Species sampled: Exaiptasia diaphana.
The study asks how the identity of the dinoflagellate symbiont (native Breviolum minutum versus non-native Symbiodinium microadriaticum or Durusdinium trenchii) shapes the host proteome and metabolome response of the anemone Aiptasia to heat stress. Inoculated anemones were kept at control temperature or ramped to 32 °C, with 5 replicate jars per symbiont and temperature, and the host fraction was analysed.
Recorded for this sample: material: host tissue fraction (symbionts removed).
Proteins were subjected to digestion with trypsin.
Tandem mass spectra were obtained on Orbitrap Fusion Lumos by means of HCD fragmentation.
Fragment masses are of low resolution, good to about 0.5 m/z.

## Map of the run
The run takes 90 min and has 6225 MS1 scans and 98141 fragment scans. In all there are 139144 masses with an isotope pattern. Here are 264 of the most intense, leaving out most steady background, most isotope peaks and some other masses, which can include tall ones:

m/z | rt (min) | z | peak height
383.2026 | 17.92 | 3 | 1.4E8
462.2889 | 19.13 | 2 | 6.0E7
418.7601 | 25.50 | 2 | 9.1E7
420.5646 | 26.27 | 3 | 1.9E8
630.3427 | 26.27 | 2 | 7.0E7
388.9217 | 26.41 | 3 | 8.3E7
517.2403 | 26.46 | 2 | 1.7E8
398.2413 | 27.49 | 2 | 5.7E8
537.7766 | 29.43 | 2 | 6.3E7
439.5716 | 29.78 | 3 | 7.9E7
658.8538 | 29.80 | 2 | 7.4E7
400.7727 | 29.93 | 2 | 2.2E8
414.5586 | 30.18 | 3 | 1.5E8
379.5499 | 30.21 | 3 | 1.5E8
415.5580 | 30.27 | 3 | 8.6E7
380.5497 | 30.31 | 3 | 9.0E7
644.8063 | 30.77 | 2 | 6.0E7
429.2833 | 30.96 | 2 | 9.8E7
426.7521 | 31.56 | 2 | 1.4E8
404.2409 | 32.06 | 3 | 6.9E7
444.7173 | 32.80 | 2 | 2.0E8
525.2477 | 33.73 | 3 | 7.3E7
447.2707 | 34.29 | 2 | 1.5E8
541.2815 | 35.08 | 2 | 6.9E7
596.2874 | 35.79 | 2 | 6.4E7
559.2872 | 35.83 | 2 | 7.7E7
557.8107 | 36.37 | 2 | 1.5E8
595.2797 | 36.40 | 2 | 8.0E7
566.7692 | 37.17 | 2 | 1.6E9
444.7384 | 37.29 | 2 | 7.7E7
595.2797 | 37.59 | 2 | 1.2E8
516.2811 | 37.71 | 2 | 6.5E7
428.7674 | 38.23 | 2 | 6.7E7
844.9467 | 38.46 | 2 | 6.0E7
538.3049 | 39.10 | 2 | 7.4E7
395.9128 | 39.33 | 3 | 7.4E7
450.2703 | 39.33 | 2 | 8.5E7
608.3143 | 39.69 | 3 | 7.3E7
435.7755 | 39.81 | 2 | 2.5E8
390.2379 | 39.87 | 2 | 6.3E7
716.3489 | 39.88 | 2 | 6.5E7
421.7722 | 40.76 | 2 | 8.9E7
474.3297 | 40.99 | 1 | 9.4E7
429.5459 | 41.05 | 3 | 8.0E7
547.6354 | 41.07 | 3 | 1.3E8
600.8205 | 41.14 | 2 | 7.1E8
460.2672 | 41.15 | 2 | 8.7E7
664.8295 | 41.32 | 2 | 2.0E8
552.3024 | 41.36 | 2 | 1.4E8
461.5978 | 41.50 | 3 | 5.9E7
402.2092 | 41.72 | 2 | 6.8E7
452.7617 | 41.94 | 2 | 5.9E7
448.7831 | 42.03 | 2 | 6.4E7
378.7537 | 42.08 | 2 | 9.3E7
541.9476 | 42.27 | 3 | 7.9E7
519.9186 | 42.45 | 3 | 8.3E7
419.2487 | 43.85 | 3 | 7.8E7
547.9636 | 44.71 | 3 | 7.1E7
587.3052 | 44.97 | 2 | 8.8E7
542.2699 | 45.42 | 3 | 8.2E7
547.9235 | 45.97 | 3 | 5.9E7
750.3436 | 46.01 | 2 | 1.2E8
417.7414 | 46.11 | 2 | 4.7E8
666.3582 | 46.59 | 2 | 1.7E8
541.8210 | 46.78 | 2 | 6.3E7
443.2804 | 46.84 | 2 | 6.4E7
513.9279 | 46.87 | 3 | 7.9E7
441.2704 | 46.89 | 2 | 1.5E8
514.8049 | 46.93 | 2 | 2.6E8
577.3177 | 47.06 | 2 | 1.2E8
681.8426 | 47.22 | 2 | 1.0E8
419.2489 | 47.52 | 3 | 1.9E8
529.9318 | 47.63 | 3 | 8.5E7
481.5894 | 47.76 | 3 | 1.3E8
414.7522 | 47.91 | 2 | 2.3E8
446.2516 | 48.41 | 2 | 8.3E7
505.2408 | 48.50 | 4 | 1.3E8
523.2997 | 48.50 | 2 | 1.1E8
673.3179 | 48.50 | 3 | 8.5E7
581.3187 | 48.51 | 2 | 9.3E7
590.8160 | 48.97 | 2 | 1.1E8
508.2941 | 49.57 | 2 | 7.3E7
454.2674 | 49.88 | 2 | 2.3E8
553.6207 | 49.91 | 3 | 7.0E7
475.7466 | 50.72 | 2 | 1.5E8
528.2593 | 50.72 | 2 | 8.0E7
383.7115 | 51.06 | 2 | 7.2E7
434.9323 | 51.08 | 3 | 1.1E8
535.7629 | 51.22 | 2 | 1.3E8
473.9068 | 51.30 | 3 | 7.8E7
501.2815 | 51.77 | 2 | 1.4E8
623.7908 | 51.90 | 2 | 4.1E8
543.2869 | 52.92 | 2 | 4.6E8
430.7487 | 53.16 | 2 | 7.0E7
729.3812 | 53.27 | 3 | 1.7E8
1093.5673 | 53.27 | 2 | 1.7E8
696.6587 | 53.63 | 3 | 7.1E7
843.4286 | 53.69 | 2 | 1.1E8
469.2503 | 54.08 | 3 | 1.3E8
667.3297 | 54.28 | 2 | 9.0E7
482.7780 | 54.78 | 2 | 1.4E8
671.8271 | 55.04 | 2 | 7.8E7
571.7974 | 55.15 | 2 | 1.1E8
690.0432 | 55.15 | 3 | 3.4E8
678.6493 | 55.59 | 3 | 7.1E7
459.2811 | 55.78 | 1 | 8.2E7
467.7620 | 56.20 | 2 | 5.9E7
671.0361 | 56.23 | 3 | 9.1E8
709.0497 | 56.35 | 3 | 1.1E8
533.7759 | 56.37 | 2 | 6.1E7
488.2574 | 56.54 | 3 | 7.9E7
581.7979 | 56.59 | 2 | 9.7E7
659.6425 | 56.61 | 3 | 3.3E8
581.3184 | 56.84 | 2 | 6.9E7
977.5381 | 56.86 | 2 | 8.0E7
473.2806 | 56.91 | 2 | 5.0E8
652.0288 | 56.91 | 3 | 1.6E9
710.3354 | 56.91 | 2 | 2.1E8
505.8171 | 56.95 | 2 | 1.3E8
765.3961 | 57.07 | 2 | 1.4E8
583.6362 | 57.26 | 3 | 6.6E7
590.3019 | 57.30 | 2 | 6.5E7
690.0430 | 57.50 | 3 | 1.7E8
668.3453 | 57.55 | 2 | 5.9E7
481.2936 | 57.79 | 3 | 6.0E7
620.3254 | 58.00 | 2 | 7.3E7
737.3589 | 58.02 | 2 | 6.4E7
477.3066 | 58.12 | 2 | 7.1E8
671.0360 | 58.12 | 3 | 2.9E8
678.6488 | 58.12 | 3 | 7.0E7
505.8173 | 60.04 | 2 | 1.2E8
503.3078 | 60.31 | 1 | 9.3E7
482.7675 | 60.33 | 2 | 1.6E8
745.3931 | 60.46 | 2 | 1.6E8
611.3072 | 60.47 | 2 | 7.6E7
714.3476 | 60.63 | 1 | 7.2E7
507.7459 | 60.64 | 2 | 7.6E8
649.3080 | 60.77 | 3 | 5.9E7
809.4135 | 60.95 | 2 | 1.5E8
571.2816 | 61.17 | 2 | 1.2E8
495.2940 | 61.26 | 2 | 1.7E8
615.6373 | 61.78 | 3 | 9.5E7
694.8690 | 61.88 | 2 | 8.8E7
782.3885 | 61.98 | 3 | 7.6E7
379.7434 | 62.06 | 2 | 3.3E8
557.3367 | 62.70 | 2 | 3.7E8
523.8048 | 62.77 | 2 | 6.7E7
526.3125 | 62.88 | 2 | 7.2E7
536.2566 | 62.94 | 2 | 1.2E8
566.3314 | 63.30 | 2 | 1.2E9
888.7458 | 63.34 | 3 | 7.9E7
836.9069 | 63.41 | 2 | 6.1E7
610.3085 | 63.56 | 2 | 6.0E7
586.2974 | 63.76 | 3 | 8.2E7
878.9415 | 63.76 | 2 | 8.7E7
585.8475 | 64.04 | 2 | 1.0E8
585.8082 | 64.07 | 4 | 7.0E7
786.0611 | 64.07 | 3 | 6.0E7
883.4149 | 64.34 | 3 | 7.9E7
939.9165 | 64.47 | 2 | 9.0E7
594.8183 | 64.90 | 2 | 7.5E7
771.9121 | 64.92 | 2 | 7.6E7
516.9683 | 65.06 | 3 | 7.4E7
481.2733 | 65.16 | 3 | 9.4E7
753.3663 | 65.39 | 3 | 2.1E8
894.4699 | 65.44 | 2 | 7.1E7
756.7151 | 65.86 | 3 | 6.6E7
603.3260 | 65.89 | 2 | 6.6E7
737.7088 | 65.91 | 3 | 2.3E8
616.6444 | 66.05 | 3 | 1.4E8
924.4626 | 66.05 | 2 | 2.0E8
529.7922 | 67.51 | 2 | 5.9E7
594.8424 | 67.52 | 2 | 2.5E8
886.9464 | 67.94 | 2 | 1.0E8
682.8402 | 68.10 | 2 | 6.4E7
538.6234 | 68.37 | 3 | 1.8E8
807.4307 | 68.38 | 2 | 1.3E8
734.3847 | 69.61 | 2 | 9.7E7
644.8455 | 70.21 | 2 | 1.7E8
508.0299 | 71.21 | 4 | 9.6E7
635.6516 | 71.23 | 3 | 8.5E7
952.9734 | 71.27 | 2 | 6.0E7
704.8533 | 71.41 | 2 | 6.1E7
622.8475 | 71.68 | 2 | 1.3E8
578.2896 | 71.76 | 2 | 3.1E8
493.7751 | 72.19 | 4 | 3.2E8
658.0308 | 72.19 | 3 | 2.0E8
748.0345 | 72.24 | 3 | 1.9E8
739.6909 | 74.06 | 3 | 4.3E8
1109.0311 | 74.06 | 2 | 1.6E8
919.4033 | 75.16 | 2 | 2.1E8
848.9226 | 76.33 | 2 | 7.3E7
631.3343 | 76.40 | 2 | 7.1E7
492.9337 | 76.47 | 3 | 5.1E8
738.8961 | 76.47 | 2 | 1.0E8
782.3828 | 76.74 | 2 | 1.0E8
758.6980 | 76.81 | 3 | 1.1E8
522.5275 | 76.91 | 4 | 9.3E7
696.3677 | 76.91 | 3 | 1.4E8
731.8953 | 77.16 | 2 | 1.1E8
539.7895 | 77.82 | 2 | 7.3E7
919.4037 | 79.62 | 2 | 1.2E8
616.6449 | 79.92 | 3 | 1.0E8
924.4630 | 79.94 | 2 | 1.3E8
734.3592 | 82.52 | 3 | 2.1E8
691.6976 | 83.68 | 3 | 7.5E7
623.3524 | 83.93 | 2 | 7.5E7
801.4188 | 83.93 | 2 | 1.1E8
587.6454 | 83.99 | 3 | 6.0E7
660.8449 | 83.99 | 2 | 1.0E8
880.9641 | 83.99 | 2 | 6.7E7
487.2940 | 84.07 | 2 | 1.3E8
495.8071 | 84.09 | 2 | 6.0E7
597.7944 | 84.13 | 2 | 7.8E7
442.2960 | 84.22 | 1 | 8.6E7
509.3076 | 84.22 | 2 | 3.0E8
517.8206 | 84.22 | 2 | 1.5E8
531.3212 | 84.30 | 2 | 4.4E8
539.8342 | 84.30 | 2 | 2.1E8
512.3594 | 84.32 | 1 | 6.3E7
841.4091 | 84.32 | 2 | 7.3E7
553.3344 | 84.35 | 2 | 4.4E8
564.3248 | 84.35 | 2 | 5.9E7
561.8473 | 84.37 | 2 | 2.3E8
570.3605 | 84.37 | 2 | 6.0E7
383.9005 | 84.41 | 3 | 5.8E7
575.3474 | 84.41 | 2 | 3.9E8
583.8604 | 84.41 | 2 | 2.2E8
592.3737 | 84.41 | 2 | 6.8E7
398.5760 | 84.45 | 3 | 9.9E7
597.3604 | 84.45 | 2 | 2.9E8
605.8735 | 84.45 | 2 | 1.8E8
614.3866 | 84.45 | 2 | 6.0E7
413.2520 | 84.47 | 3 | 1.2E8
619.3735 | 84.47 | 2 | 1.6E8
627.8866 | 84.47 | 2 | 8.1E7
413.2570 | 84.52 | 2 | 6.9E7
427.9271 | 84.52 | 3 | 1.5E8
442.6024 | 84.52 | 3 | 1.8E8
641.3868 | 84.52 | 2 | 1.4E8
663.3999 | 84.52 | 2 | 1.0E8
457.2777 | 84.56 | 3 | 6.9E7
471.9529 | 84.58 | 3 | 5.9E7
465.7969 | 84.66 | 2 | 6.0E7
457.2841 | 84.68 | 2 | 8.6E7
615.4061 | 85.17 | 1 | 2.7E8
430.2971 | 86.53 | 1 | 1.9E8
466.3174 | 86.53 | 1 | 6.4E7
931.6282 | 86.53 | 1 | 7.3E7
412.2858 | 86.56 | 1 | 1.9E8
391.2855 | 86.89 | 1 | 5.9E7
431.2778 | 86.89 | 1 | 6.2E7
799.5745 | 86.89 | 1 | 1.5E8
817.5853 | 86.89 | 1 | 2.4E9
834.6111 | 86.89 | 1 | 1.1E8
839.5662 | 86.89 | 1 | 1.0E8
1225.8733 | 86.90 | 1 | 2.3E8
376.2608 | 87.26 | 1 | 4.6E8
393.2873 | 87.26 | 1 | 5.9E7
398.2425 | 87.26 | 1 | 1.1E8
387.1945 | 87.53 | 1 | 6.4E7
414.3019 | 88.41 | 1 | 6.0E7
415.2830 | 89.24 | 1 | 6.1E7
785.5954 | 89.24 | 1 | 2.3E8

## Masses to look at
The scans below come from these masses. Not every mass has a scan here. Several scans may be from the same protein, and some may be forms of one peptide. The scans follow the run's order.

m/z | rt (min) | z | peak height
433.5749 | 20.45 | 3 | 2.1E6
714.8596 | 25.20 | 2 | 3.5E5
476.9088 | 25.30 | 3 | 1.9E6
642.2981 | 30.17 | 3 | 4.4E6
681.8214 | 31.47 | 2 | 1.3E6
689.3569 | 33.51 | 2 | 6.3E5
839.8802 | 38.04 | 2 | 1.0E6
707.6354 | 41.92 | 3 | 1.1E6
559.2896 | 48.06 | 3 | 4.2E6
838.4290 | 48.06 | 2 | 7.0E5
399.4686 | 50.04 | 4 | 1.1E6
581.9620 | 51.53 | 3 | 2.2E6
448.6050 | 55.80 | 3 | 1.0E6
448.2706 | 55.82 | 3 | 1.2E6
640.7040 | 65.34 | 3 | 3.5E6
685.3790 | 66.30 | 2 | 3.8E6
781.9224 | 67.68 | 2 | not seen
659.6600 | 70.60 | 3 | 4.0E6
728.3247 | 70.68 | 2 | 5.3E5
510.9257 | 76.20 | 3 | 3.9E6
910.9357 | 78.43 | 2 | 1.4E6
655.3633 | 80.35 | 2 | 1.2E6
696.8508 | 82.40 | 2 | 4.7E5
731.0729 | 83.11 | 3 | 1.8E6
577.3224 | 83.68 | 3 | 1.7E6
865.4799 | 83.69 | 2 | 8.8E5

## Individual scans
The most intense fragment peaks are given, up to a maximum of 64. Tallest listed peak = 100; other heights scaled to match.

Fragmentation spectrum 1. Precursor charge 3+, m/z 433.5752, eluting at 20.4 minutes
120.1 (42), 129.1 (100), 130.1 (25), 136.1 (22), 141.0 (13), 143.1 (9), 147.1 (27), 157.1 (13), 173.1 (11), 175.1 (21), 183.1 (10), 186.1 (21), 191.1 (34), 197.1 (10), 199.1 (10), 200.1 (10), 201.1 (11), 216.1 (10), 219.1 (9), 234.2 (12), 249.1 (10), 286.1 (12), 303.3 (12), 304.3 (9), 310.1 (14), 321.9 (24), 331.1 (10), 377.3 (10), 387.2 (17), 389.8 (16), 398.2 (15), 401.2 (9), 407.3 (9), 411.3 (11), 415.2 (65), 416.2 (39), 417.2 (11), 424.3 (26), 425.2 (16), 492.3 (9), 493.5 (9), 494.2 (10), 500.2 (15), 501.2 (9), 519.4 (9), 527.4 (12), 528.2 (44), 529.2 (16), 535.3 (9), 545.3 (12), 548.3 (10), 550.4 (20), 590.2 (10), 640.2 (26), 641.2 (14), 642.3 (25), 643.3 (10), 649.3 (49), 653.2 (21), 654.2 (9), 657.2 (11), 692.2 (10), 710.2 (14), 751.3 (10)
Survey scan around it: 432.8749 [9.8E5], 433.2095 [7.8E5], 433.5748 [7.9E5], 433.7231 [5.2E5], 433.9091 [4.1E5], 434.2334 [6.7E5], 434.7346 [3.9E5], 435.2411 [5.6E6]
Shortlist:
1) AKLDDNPELKR, very strong
Ion assignments:
- b3(2+) or y1-H2O, 157.1
- y1, 175.1
- b2-NH3, 183.1
- b2, 200.1
- y2, 303.3
- y5(2+), 321.9
- y3-H2O, 398.2
- y4, 545.3
- y9(2+), 550.4
- y5, 642.3
- y5+i, 643.3
- b6, 657.2

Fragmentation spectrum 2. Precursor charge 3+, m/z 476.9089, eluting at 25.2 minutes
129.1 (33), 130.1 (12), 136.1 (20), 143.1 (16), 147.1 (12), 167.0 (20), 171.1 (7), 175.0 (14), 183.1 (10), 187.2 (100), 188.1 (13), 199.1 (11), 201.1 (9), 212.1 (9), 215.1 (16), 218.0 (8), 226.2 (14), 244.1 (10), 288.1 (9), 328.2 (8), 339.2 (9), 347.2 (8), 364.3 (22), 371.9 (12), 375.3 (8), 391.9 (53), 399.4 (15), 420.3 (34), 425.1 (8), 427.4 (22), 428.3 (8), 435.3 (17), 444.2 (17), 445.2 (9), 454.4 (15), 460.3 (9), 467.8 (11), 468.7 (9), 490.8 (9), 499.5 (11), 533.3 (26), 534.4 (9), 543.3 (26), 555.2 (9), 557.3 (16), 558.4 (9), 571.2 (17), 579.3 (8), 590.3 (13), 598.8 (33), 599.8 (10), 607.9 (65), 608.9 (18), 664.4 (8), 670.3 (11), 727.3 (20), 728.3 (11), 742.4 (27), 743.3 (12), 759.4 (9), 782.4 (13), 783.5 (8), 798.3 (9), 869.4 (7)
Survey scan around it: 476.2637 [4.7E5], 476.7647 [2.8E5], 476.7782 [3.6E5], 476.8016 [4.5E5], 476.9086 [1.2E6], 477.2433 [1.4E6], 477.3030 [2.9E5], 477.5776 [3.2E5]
Shortlist: none found

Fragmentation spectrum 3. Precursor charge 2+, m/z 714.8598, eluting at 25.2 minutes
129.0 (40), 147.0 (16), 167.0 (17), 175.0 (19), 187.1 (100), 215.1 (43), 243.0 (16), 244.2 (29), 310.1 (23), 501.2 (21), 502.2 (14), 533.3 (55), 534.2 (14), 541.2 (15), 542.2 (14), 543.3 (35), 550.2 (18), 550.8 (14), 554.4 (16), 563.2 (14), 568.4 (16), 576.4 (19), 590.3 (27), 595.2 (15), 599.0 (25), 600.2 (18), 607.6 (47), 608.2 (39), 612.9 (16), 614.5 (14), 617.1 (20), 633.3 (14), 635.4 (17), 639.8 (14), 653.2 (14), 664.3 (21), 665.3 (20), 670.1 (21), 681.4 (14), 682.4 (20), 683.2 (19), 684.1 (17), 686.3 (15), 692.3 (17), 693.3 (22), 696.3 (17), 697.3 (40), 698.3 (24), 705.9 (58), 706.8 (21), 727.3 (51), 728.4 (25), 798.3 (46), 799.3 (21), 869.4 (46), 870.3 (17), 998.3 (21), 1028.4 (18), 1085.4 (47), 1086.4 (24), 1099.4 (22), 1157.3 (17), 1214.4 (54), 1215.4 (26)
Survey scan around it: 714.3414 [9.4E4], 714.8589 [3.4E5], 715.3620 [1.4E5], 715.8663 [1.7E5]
Shortlist: unknown

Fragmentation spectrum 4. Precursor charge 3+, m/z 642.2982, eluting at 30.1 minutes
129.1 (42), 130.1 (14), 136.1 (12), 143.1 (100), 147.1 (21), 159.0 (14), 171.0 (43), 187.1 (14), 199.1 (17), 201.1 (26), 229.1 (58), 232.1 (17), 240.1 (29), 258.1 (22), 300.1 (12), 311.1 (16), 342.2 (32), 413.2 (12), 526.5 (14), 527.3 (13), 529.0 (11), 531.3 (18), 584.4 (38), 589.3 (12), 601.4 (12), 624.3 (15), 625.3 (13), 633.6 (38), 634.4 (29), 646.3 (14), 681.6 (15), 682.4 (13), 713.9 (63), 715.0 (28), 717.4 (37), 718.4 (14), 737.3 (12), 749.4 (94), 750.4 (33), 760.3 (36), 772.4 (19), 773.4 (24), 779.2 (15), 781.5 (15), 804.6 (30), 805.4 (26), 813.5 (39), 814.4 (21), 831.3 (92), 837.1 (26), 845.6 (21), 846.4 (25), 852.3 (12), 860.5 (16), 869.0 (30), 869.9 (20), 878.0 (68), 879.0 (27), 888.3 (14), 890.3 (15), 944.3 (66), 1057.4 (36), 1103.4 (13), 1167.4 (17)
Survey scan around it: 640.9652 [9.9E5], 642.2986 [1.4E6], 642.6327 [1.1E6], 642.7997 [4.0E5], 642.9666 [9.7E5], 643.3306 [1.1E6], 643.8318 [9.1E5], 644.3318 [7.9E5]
Shortlist:
1) AVEQAC[Carbamidomethyl]VDTVDRGEM[Oxidation]TK, very strong
Ion assignments:
- y1-H2O, 129.1
- a2, 143.1
- y1, 147.1
- b2, 171.0
- b3, 300.1
- y10(2+), 584.4
- y11(2+), 633.6
- y12(2+), 713.9
- y6, 737.3
- y13(2+), 749.4
- y14(2+), 813.5
- y7, 852.3
- y15(2+), 878.0
- b16(2+), 890.3
- y10, 1167.4

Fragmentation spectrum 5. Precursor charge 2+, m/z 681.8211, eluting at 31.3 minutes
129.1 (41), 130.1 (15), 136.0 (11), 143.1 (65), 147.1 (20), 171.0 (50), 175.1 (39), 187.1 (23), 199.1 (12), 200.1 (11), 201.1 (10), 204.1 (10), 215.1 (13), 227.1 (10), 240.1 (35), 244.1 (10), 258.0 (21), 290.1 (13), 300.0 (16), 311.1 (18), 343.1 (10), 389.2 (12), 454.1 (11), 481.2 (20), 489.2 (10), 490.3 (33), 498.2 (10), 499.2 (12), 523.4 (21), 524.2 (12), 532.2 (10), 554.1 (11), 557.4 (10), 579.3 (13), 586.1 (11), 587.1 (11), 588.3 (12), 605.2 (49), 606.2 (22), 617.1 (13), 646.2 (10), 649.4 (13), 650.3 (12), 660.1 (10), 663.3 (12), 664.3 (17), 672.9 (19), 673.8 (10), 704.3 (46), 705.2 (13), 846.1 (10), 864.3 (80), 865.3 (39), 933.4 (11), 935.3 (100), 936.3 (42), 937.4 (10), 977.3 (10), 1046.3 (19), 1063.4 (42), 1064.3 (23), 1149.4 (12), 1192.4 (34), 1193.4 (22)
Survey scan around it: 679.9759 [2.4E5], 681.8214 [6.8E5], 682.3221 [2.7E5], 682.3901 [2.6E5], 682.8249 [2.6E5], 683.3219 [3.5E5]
Relative to scan 4, the neutral mass is about 562.25 Da lighter. Recurring here: scan 4's b2 and b3. Moved by the same mass, divided by the ion's charge: scan 4's y6 to 175.1 (y1 here), y7 to 290.1 (y2 here), y10 to 605.2 (y5 here), y14(2+) to 532.2 (y9(2+) here).
Shortlist:
1) AVEQAC[Carbamidomethyl]VDTVDR, very strong
Ion assignments:
- a2, 143.1
- b2, 171.0
- y1, 175.1
- y2, 290.1
- b3, 300.0
- y3, 389.2
- b5-H2O, 481.2
- y4, 490.3
- b5, 499.2
- y9(2+), 532.2
- y5, 605.2
- y5+i, 606.2
- y11(2+), 646.2
- precursor-H2O(2+), 672.9
- y6, 704.3
- y6+i, 705.2
- y7, 864.3
- y7+i, 865.3
- y8, 935.3
- y8+i, 936.3
- y9, 1063.4
- y9+i, 1064.3
- y10, 1192.4
- y10+i, 1193.4

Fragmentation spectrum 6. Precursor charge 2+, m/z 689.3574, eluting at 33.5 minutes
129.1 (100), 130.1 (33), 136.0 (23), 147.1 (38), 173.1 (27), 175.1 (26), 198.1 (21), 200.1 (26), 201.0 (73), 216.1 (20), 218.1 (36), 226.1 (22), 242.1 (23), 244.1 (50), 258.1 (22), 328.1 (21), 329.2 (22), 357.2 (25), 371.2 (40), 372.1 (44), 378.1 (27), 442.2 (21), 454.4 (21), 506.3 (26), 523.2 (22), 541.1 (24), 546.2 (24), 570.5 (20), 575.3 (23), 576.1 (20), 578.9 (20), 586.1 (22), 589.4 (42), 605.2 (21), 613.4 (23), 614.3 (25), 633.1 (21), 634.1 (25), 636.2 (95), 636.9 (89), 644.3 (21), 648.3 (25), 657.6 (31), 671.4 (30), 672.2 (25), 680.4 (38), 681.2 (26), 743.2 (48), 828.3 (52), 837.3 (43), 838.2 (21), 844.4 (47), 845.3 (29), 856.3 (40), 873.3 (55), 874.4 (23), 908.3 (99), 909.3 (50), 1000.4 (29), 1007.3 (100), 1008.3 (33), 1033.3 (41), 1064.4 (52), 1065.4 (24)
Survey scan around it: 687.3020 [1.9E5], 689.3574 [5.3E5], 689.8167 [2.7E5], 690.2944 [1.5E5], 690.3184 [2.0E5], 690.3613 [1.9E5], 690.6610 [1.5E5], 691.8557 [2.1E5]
Shortlist:
1) AEIGVAM[Oxidation]GSGTAVAK, very strong
Ion assignments:
- y1-H2O, 129.1
- y1, 147.1
- a2, 173.1
- y2-H2O, 200.1
- b2, 201.0
- y2, 218.1
- b4, 371.2
- a5, 442.2
- b6-H2O, 523.2
- b6, 541.1
- y6, 546.2
- y13(2+), 589.4
- precursor-H2O(2+), 680.4
- y9, 837.3
- y9+i, 838.2
- y10, 908.3
- y10+i, 909.3
- y11, 1007.3
- y11+i, 1008.3
- y12, 1064.4
- y12+i, 1065.4

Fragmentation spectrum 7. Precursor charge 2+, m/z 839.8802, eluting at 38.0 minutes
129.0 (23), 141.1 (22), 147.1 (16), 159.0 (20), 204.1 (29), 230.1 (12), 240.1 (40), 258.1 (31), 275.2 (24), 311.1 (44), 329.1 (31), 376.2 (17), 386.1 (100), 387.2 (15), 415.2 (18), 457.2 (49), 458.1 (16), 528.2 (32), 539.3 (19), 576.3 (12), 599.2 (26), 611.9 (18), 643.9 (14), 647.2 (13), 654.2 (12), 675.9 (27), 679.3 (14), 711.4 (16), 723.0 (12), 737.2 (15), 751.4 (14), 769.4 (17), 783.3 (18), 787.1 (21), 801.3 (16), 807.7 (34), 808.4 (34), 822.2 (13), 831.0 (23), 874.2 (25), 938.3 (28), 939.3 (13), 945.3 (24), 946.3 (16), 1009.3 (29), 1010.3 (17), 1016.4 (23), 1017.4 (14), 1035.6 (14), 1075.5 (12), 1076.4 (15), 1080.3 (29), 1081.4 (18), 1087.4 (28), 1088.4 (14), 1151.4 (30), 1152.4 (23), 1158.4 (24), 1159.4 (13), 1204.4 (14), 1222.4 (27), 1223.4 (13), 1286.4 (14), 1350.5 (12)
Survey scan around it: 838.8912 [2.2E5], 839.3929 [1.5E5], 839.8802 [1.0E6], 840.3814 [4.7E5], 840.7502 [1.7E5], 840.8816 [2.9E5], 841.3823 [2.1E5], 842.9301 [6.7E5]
Shortlist:
1) [Acetyl]-AGSAGAAAAAHM[Oxidation]DYTAGK, very strong
Ion assignments:
- y1-H2O, 129.0
- y1, 147.1
- y2, 204.1
- a3, 230.1
- b3-H2O, 240.1
- b3, 258.1
- y3, 275.2
- b4-H2O, 311.1
- b4, 329.1
- y4, 376.2
- b5, 386.1
- b5+i, 387.2
- b6, 457.2
- b6+i, 458.1
- b7, 528.2
- y5, 539.3
- y11(2+), 576.3
- b8, 599.2
- y12(2+), 611.9
- y13(2+), 647.2
- y6, 654.2
- y14(2+), 675.9
- y15(2+), 711.4
- y17(2+) or y7-H2O, 783.3
- y7, 801.3
- precursor-H2O(2+), 831.0
- y8, 938.3
- y8+i, 939.3
- y9, 1009.3
- y9+i, 1010.3
- y10, 1080.3
- y10+i, 1081.4
- y11, 1151.4
- y11+i, 1152.4
- y12, 1222.4
- y12+i, 1223.4
- y14, 1350.5

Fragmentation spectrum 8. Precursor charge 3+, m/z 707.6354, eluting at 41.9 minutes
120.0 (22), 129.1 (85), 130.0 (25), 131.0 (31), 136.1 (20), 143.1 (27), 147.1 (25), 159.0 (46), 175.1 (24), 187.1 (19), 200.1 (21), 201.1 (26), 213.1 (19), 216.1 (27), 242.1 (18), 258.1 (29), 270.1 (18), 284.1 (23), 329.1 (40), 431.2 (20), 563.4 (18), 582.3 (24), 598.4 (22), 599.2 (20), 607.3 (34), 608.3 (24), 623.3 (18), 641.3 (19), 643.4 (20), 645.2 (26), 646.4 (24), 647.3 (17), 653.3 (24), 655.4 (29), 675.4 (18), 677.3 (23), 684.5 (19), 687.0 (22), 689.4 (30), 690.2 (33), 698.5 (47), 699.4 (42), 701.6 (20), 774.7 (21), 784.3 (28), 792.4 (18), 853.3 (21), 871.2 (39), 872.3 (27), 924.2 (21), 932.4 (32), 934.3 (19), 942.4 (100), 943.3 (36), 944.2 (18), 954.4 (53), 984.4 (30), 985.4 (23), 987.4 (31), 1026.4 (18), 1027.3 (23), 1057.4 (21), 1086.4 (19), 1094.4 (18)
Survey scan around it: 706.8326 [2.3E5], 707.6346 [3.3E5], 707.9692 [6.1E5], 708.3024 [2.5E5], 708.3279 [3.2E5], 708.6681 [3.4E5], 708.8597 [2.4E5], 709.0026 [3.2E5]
Shortlist:
1) SAVSDLDEC[Carbamidomethyl]SDPSLSNC[Carbamidomethyl]HK, strong
Ion assignments:
- y1-H2O, 129.1
- a2, 131.0
- y1, 147.1
- b2, 159.0
- b3, 258.1
- y2, 284.1
- y5, 645.2
- precursor-H2O(3+), 701.6
- y13(2+), 774.7
- y16(2+), 932.4
- y8, 942.4
- y8+i, 943.3
- y9, 1057.4

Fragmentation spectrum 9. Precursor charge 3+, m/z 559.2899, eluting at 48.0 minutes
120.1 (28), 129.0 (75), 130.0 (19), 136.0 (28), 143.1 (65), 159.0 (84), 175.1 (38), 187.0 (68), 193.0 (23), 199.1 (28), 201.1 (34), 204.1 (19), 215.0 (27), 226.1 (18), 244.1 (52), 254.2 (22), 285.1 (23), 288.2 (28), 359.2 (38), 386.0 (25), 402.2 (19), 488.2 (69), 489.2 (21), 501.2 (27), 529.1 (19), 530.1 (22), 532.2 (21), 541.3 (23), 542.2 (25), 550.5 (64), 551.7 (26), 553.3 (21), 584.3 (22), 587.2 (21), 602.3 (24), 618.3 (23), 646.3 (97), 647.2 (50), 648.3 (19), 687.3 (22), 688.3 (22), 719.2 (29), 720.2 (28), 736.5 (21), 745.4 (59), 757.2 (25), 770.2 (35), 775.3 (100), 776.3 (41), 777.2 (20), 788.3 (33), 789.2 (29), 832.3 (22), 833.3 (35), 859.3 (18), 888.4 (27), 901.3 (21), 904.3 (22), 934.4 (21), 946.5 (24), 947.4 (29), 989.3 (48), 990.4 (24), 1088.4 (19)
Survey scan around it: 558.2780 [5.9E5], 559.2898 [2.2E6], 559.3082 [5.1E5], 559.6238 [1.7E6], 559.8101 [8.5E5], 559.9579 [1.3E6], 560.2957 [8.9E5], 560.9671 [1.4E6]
Shortlist:
1) DATGDKVTIESAEAIR, very strong
Ion assignments:
- a2, 159.0
- y1, 175.1
- b2, 187.0
- y2, 288.2
- y3, 359.2
- y4, 488.2
- y4+i, 489.2
- y5-H2O, 541.3
- precursor-H2O(3+), 553.3
- y6, 646.3
- y6+i, 647.2
- b7, 687.3
- y14-H2O(2+), 736.5
- y14(2+), 745.4
- y7, 775.3
- y7+i, 776.3
- b8, 788.3
- y8, 888.4
- b9, 901.3
- y9, 989.3
- y9+i, 990.4
- y10, 1088.4

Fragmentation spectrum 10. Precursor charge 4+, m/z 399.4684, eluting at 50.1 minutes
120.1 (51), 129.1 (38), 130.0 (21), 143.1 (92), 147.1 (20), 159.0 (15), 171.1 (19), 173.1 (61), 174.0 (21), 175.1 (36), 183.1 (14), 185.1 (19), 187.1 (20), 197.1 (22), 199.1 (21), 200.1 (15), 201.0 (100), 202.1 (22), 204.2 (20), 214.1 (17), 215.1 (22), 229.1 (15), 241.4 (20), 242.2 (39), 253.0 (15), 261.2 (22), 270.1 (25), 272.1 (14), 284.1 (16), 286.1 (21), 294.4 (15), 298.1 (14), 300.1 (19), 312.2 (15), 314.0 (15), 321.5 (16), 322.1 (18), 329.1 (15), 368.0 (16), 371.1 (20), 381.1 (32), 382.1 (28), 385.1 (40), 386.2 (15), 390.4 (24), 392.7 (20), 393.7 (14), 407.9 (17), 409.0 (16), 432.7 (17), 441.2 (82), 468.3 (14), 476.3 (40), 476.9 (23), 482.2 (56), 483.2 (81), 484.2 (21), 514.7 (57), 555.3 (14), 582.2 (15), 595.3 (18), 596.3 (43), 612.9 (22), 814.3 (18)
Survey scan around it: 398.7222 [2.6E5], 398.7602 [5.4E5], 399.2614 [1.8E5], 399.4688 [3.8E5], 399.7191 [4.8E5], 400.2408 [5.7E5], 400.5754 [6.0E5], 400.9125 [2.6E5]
Shortlist:
1) DLAAC[Carbamidomethyl]IHGLQNVKR, very strong
Ion assignments:
- y1, 175.1
- a2, 201.0
- b2, 229.1
- b3, 300.1
- b4, 371.1
- y7(2+), 407.9
- y8(2+) or b9(2+), 476.3
- y10(2+), 612.9
- y7, 814.3

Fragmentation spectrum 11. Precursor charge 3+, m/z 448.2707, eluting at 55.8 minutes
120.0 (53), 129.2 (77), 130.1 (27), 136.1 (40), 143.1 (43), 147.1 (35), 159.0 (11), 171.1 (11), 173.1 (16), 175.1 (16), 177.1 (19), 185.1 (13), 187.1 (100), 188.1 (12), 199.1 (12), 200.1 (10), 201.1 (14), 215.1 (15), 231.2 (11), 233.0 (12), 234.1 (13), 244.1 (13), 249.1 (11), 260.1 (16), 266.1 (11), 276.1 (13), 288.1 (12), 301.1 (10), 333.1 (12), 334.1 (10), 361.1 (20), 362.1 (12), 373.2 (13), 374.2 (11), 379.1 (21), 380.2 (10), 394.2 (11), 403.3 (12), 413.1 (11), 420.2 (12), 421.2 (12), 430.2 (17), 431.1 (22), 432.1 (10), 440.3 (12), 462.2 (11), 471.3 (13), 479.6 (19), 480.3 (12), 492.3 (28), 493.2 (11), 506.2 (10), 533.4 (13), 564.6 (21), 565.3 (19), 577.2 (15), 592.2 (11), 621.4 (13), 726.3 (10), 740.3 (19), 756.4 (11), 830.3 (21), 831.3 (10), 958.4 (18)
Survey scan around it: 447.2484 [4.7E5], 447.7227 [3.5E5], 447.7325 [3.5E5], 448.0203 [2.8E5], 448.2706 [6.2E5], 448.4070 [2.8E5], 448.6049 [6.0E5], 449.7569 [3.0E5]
Shortlist:
1) TLGIKDDNILLK, very strong
Ion assignments:
- y1-H2O, 129.2
- y1, 147.1
- a2, 187.1
- b2, 215.1
- y2, 260.1
- y3, 373.2
- y11(2+), 621.4
- y7, 830.3
- y7+i, 831.3
- y8, 958.4

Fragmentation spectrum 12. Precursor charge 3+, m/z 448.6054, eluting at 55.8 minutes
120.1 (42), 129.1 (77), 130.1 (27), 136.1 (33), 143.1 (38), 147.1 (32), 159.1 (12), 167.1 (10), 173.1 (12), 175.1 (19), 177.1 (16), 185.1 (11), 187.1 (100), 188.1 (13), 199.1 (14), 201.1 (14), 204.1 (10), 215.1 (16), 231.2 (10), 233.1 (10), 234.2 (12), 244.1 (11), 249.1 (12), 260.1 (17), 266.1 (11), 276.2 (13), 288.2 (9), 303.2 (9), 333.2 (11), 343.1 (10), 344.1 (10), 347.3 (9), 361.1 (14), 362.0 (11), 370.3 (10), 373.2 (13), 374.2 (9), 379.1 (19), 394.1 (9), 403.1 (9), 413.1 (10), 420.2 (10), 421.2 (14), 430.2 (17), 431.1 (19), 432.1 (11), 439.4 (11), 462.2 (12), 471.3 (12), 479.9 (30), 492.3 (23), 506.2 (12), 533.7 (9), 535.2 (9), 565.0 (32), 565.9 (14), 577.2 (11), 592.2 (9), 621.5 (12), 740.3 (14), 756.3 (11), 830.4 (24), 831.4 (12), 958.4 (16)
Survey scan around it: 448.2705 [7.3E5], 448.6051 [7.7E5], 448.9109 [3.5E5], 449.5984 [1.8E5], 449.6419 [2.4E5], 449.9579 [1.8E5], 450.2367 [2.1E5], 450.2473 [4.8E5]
Shortlist:
1) TLGIKDDNILLK via the M+1 peak, very strong
Ion assignments:
- y1-H2O, 129.1
- y1, 147.1
- a2, 187.1
- b2, 215.1
- a3, 244.1
- y2, 260.1
- y3, 373.2
- y8(2+), 479.9
- y10(2+), 565.0
- y11(2+), 621.5
- y7, 830.4
- y7+i, 831.4
- y8, 958.4

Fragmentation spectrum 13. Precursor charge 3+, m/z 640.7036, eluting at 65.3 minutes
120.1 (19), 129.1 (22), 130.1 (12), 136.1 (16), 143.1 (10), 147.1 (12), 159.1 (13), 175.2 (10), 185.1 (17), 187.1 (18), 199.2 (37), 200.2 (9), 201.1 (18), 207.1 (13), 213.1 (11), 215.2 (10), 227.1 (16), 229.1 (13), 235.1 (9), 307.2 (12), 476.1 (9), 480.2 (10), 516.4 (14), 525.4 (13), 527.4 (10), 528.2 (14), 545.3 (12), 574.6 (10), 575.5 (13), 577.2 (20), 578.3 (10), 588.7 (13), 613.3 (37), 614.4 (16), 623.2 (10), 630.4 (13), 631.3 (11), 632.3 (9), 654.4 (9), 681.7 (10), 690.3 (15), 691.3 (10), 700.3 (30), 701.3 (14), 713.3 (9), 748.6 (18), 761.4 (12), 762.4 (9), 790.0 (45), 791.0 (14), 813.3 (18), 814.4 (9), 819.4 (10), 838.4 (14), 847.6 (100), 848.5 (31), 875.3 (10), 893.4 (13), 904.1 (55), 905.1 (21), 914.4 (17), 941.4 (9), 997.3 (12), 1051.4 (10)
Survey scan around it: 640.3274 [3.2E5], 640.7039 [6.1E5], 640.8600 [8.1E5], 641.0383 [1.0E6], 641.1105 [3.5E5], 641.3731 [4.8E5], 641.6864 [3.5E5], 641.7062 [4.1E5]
Shortlist:
1) ILDNRPPSITLSPEVIR, very strong
Ion assignments:
- y1, 175.2
- a2, 199.2
- b2, 227.1
- y4, 516.4
- b10-H2O(2+), 545.3
- y5, 613.3
- y5+i, 614.4
- b12(2+), 654.4
- y6, 700.3
- y6+i, 701.3
- y14(2+), 790.0
- y7, 813.3
- y7+i, 814.4
- y15(2+), 847.6
- b8, 893.4
- y16(2+), 904.1
- y8, 914.4

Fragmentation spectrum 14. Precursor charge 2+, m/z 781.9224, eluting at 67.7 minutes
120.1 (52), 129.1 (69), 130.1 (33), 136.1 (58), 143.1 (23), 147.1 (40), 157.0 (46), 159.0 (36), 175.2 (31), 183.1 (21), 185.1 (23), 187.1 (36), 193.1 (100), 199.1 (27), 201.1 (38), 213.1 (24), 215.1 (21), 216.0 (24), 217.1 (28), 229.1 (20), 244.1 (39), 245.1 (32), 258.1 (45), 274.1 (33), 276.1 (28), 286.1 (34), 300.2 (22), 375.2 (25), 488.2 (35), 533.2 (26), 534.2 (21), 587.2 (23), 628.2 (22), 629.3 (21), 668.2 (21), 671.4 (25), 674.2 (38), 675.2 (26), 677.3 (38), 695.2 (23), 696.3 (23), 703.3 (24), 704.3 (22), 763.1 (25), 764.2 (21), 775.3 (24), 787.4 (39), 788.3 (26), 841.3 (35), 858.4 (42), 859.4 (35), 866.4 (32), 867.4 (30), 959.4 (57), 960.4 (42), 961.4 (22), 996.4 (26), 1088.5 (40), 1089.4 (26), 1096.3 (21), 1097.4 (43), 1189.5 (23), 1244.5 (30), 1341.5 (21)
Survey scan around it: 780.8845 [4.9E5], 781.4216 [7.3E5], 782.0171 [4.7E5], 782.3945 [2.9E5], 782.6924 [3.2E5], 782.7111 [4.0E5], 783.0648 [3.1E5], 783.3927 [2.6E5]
Shortlist:
1) VGESTETALSVLVEK via the M+1 peak, very strong
Ion assignments:
- a2 or y1-H2O, 129.1
- y1, 147.1
- b2, 157.0
- a3, 258.1
- y2, 276.1
- b3, 286.1
- y3, 375.2
- y4, 488.2
- y5, 587.2
- y6, 674.2
- y13(2+), 703.3
- b8, 775.3
- y7, 787.4
- y7+i, 788.3
- y8, 858.4
- y9, 959.4
- y9+i, 960.4
- y10, 1088.5
- y10+i, 1089.4
- y11, 1189.5

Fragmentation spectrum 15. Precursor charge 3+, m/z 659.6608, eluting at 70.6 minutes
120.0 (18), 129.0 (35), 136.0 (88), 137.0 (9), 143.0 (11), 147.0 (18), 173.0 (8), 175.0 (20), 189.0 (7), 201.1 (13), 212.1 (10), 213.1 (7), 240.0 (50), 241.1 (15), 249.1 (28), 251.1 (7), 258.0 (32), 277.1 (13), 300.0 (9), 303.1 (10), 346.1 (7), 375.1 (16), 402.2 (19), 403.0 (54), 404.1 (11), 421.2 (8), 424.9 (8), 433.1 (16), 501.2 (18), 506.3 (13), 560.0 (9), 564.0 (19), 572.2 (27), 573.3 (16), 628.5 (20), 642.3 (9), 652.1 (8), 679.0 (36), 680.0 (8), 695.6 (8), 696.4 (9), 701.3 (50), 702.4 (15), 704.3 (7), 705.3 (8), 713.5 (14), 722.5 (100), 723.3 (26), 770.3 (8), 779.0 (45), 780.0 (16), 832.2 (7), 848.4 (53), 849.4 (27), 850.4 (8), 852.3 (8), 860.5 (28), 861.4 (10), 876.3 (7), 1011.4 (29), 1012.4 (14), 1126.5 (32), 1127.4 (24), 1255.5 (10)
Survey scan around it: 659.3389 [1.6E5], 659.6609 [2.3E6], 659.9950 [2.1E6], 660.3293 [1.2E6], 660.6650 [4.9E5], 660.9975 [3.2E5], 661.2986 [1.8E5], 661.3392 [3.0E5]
Shortlist:
1) EQYLSTEDYFEAVVKR, very strong
Ion assignments:
- Imm-F, 120.0
- Imm-Y, 136.0
- y1, 175.0
- b2-H2O, 240.0
- y4(2+), 251.1
- b2, 258.0
- y2, 303.1
- y3, 402.2
- b3-H2O, 403.0
- b3, 421.2
- y7(2+), 424.9
- y4, 501.2
- y8(2+), 506.3
- y9(2+), 564.0
- y5, 572.2
- y10(2+), 628.5
- y11(2+), 679.0
- y6, 701.3
- y6+i, 702.4
- b6-H2O, 704.3
- b6-NH3, 705.3
- y12-H2O(2+), 713.5
- y12(2+), 722.5
- y13(2+), 779.0
- y7, 848.4
- y7+i, 849.4
- y14(2+), 860.5
- y8, 1011.4
- y8+i, 1012.4
- y9, 1126.5
- y9+i, 1127.4
- y10, 1255.5

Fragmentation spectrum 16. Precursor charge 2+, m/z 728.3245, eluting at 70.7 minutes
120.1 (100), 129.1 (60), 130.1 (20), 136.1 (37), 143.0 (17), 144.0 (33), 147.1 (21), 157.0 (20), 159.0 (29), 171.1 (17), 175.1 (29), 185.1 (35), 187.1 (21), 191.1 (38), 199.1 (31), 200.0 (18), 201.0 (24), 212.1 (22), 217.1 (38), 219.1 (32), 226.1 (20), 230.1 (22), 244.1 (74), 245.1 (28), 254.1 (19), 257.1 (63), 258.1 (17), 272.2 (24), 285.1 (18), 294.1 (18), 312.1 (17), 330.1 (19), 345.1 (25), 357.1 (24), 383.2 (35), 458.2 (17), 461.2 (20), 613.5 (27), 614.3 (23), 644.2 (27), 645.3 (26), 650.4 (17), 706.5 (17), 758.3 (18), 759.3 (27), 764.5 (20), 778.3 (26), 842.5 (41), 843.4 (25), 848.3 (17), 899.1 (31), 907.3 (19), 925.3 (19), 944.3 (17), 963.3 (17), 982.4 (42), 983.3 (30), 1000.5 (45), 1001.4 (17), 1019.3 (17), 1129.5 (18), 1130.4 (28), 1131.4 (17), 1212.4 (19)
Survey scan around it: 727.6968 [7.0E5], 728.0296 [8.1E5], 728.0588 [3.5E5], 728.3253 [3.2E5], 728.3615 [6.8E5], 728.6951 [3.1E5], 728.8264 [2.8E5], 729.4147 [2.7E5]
Shortlist:
1) DNPFGFTC[Carbamidomethyl]IC[Carbamidomethyl]PK, strong
Ion assignments:
- Imm-F, 120.1
- y1-H2O, 129.1
- y1, 147.1
- b2-H2O, 212.1
- y2-H2O, 226.1
- b2, 230.1
- y2, 244.1
- y6, 778.3
- y7-H2O, 907.3
- y7, 925.3
- y8, 982.4
- y8+i, 983.3
- y9, 1129.5
- b10, 1212.4

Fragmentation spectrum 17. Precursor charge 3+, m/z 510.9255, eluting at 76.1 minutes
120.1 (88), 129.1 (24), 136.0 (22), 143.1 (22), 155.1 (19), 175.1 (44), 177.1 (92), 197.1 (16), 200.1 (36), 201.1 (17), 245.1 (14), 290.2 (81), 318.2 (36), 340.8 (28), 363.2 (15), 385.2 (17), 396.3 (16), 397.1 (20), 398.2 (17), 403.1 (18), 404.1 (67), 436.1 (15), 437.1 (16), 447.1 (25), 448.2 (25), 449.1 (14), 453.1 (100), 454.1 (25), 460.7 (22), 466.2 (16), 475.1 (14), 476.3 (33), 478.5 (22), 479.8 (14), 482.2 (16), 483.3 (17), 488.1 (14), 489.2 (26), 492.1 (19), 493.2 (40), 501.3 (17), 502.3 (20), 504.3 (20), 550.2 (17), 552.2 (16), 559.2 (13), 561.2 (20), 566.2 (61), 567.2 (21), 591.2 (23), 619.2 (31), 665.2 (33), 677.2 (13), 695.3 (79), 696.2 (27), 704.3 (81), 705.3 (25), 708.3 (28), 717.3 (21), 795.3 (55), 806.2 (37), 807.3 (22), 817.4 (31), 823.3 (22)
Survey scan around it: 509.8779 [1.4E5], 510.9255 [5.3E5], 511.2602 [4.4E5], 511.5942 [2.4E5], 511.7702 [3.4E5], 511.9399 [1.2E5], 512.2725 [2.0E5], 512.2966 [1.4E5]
Shortlist:
1) [Carbamidomethyl]-FKDIFQEIYDR, weak
2) FKD[Carbamidomethyl]IFQEIYDR, very weak
The peaks do not settle the modification site.
Ion assignments for the leading candidate:
- Imm-F, 120.1
- Imm-Y, 136.0
- y1, 175.1
- a1, 177.1
- y2, 290.2
- y3-NH3, 436.1
- b3, 448.2
- y3, 453.1
- y3+i, 454.1
- b7(2+), 483.3
- b4, 561.2
- y4, 566.2
- y4+i, 567.2
- y5, 695.3
- y5+i, 696.2
- b5, 708.3
- y6, 823.3

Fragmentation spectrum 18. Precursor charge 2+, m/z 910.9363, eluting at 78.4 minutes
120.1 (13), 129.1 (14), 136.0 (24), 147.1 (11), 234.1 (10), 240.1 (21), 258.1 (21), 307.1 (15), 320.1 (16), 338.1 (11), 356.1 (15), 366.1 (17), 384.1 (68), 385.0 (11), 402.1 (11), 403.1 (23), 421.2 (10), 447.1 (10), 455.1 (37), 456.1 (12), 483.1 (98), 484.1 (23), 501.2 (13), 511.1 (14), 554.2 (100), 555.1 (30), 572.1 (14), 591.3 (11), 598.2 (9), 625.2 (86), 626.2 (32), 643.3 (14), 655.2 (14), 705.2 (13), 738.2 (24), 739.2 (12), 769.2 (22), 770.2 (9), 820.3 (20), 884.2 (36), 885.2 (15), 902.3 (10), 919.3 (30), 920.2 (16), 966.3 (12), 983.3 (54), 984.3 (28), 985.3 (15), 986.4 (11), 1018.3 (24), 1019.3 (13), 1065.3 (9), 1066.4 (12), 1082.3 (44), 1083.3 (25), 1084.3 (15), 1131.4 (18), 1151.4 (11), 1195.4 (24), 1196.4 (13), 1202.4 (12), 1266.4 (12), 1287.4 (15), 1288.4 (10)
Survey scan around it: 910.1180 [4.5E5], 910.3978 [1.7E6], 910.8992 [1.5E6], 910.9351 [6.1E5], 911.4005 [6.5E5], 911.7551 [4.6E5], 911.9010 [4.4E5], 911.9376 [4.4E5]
Against scan 15, the neutral mass is about 156.10 Da lighter. The peaks in common include scan 15's b2 and b3. Shifted by that mass: scan 15's y2 to 147.1 (y1 here).
Shortlist:
1) EQYLSTEDYFEAVVK, strong
Ion assignments:
- Imm-F, 120.1
- y1-H2O, 129.1
- Imm-Y, 136.0
- y1, 147.1
- b2-H2O, 240.1
- b2, 258.1
- b3-H2O, 403.1
- b3, 421.2
- b6-NH3, 705.2
- b8, 966.3
- y11, 1287.4
- y11+i, 1288.4

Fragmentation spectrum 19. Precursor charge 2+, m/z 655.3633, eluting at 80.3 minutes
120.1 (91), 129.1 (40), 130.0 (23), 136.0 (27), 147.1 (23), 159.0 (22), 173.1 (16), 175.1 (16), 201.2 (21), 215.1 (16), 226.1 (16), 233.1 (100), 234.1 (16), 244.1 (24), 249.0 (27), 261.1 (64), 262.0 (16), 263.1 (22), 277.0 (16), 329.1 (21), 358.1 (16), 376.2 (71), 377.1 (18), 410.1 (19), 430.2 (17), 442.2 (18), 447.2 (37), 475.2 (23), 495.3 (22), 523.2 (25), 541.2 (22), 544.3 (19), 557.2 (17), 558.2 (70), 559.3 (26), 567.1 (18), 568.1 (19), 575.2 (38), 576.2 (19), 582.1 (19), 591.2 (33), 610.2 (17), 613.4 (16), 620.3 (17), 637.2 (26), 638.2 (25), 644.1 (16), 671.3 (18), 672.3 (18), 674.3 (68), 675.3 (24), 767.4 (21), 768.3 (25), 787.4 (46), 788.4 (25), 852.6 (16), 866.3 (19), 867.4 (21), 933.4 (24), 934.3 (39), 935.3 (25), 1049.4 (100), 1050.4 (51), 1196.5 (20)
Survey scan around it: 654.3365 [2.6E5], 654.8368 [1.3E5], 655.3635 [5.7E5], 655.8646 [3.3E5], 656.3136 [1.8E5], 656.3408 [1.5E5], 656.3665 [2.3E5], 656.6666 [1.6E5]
Shortlist:
1) LFDFLVQSVNK, very strong
Ion assignments:
- Imm-F, 120.1
- y1-H2O, 129.1
- y1, 147.1
- a2, 233.1
- y2-NH3 or b2-NH3, 244.1
- y2 or b2, 261.1
- b3-H2O, 358.1
- b3, 376.2
- b3+i, 377.1
- y4-NH3, 430.2
- y4, 447.2
- a4, 495.3
- b4, 523.2
- y5-H2O, 557.2
- y5, 575.2
- y5+i, 576.2
- y6, 674.3
- y6+i, 675.3
- y7, 787.4
- y7+i, 788.4
- b8-NH3, 933.4
- y8, 934.3
- y8+i, 935.3
- y9, 1049.4
- y9+i, 1050.4
- y10, 1196.5

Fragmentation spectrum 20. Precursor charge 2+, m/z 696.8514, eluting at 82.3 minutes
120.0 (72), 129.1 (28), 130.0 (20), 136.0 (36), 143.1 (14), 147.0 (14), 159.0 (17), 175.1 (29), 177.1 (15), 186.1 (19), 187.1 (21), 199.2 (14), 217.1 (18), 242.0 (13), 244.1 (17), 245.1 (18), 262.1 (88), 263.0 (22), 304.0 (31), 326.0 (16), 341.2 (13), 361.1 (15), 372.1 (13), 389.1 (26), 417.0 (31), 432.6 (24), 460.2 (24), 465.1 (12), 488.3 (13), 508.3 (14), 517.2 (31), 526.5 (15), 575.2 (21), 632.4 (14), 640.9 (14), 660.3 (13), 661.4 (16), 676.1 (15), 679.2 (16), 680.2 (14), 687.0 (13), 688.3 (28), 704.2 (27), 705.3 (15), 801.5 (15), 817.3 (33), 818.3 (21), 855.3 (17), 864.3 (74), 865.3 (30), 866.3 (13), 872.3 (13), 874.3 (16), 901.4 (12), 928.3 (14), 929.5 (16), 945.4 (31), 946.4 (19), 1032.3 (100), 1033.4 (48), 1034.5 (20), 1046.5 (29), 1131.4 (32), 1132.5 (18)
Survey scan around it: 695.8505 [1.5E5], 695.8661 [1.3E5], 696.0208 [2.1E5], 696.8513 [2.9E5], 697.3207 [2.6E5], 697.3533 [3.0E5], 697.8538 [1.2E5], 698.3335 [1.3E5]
Shortlist:
1) FNVSQLEDWVR, very strong
Ion assignments:
- Imm-W, 159.0
- y1, 175.1
- b2-H2O, 244.1
- b2-NH3, 245.1
- b2, 262.1
- b3, 361.1
- y3, 460.2
- y8(2+), 517.2
- y4, 575.2
- y5, 704.2
- y5+i, 705.3
- y6, 817.3
- y7, 945.4
- y7+i, 946.4
- y8, 1032.3
- y8+i, 1033.4
- y9, 1131.4
- y9+i, 1132.5

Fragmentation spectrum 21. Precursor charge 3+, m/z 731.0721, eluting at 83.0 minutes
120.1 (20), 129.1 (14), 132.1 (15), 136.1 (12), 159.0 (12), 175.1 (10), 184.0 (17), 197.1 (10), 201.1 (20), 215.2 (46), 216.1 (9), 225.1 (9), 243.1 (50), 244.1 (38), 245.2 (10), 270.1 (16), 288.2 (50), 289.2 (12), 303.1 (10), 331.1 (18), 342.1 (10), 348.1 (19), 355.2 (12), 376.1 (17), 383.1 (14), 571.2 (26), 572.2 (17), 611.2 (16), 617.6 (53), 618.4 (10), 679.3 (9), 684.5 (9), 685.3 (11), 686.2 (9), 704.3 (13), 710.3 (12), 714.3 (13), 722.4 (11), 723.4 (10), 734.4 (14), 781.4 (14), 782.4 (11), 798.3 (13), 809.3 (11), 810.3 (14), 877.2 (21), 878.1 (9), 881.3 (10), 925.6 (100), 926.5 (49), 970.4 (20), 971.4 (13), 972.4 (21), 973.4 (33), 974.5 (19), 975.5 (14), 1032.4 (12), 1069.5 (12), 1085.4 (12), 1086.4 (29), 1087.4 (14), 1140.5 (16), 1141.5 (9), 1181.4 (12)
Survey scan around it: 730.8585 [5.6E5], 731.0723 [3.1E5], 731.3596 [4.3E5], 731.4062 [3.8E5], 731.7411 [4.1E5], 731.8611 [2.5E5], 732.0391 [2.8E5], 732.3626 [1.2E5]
Shortlist:
1) ELVPGDIVEVAVGDKVPADIR, very strong
Ion assignments:
- y1, 175.1
- a2, 215.2
- b2-H2O, 225.1
- b2, 243.1
- y2-H2O, 270.1
- y2, 288.2
- b3, 342.1
- y5, 571.2
- b6, 611.2
- y18(3+), 617.6
- y13(2+), 685.3
- y14(2+), 734.4
- y7-NH3, 781.4
- y7, 798.3
- y17(2+), 877.2
- y18(2+), 925.6
- y9, 970.4
- y9+i, 971.4
- y10, 1069.5
- y11, 1140.5
- y11+i, 1141.5

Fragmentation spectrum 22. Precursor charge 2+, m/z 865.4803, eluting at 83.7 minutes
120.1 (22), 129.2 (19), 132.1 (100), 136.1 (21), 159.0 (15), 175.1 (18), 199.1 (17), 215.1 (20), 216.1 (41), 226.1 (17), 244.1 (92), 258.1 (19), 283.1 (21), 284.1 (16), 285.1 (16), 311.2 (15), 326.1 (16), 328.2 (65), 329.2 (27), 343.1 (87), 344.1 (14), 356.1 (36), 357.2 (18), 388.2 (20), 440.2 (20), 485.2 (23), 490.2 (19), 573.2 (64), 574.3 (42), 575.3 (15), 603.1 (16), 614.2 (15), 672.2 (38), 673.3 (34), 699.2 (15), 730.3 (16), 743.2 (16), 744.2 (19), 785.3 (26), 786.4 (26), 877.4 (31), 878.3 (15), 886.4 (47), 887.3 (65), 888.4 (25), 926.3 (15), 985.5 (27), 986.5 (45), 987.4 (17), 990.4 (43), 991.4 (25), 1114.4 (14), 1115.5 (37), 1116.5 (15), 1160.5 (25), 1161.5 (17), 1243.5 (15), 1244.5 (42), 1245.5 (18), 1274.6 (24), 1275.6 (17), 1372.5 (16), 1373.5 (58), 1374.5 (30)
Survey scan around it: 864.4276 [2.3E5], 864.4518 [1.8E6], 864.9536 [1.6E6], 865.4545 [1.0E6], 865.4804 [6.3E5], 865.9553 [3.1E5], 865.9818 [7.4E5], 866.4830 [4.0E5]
Shortlist:
1) NEVINGIIFNDIIQK, very strong
Ion assignments:
- Imm-F, 120.1
- a2, 216.1
- b2-H2O, 226.1
- b2, 244.1
- y2-NH3, 258.1
- b3-NH3, 326.1
- b3, 343.1
- y3, 388.2
- y6, 730.3
- y13(2+), 744.2
- y7, 877.4
- y7+i, 878.3
- y8, 990.4
- y8+i, 991.4
- b10, 1114.4
- y10, 1160.5
- y10+i, 1161.5
- y11, 1274.6
- y11+i, 1275.6

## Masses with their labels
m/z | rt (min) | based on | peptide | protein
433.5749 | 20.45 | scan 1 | AKLDDNPELKR | Isocitrate dehydrogenase [NADP] (A0A913YCK2)
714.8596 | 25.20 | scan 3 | unknown | -
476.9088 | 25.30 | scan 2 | unknown | -
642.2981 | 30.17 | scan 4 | AVEQAC[Carbamidomethyl]VDTVDRGEM[Oxidation]TK | Isocitrate dehydrogenase [NADP] (A0A913YCK2)
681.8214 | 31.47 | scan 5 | AVEQAC[Carbamidomethyl]VDTVDR | Isocitrate dehydrogenase [NADP] (A0A913YCK2)
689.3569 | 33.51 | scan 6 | AEIGVAM[Oxidation]GSGTAVAK | Calcium-transporting ATPase (A0A913XKK2)
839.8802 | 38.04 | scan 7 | [Acetyl]-AGSAGAAAAAHM[Oxidation]DYTAGK | Uncharacterized protein (A0A913X6Z8)
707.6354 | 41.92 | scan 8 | SAVSDLDEC[Carbamidomethyl]SDPSLSNC[Carbamidomethyl]HK | Uncharacterized protein (A0A913Y8P7)
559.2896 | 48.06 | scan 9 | DATGDKVTIESAEAIR | Isocitrate dehydrogenase [NADP] (A0A913YCK2)
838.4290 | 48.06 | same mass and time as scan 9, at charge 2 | DATGDKVTIESAEAIR | Isocitrate dehydrogenase [NADP] (A0A913YCK2)
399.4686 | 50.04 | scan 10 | DLAAC[Carbamidomethyl]IHGLQNVKR | Isocitrate dehydrogenase [NADP] (A0A913YCK2)
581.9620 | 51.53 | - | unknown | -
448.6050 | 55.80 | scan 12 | TLGIKDDNILLK via the M+1 peak | Uncharacterized protein (A0A913X6Z8)
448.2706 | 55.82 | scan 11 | TLGIKDDNILLK | Uncharacterized protein (A0A913X6Z8)
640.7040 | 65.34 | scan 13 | ILDNRPPSITLSPEVIR | Uncharacterized protein (A0A913Y8P7)
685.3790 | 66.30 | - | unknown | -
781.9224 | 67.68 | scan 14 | VGESTETALSVLVEK via the M+1 peak | Calcium-transporting ATPase (A0A913XKK2)
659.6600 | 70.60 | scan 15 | EQYLSTEDYFEAVVKR | Isocitrate dehydrogenase [NADP] (A0A913YCK2)
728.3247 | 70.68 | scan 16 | DNPFGFTC[Carbamidomethyl]IC[Carbamidomethyl]PK | Uncharacterized protein (A0A913Y8P7)
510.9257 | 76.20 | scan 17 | [Carbamidomethyl]-FKDIFQEIYDR (only a guess) | Isocitrate dehydrogenase [NADP] (A0A913YCK2), if the peptide is right
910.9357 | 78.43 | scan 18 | EQYLSTEDYFEAVVK | Isocitrate dehydrogenase [NADP] (A0A913YCK2)
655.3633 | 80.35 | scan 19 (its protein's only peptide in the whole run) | LFDFLVQSVNK | Unconventional myosin-Ie-like (A0A913X3R0) (rests on one peptide)
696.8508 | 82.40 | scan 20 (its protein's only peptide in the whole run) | FNVSQLEDWVR | Unconventional myosin-Va-like (A0A913YHI3) (rests on one peptide)
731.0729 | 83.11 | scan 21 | ELVPGDIVEVAVGDKVPADIR | Calcium-transporting ATPase (A0A913XKK2)
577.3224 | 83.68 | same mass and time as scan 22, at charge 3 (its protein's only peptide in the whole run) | NEVINGIIFNDIIQK | Long-chain-fatty-acid--CoA ligase (A0A913XAR1) (rests on one peptide)
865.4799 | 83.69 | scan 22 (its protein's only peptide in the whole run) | NEVINGIIFNDIIQK | Long-chain-fatty-acid--CoA ligase (A0A913XAR1) (rests on one peptide)

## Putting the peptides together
- Scans 1, 4, 5, 9, 10, 15 and 18: 7 peptides of Isocitrate dehydrogenase [NADP] (A0A913YCK2). These scans cover residues 89-104, 383-393 and 397-443 of its 450 residues. Scan 17 may belong here too.
- Scans 6, 14 and 21: 3 peptides of Calcium-transporting ATPase (A0A913XKK2). These scans cover residues 144-164, 437-451 and 717-731 of its 1008 residues.
- Scans 7, 11 and 12: 2 peptides of Uncharacterized protein (A0A913X6Z8). These scans cover residues 2-19 and 97-108 of its 266 residues.
- Scans 8, 13 and 16: 3 peptides of Uncharacterized protein (A0A913Y8P7). These scans cover residues 606-617, 1548-1564 and 2172-2190 of its 2337 residues.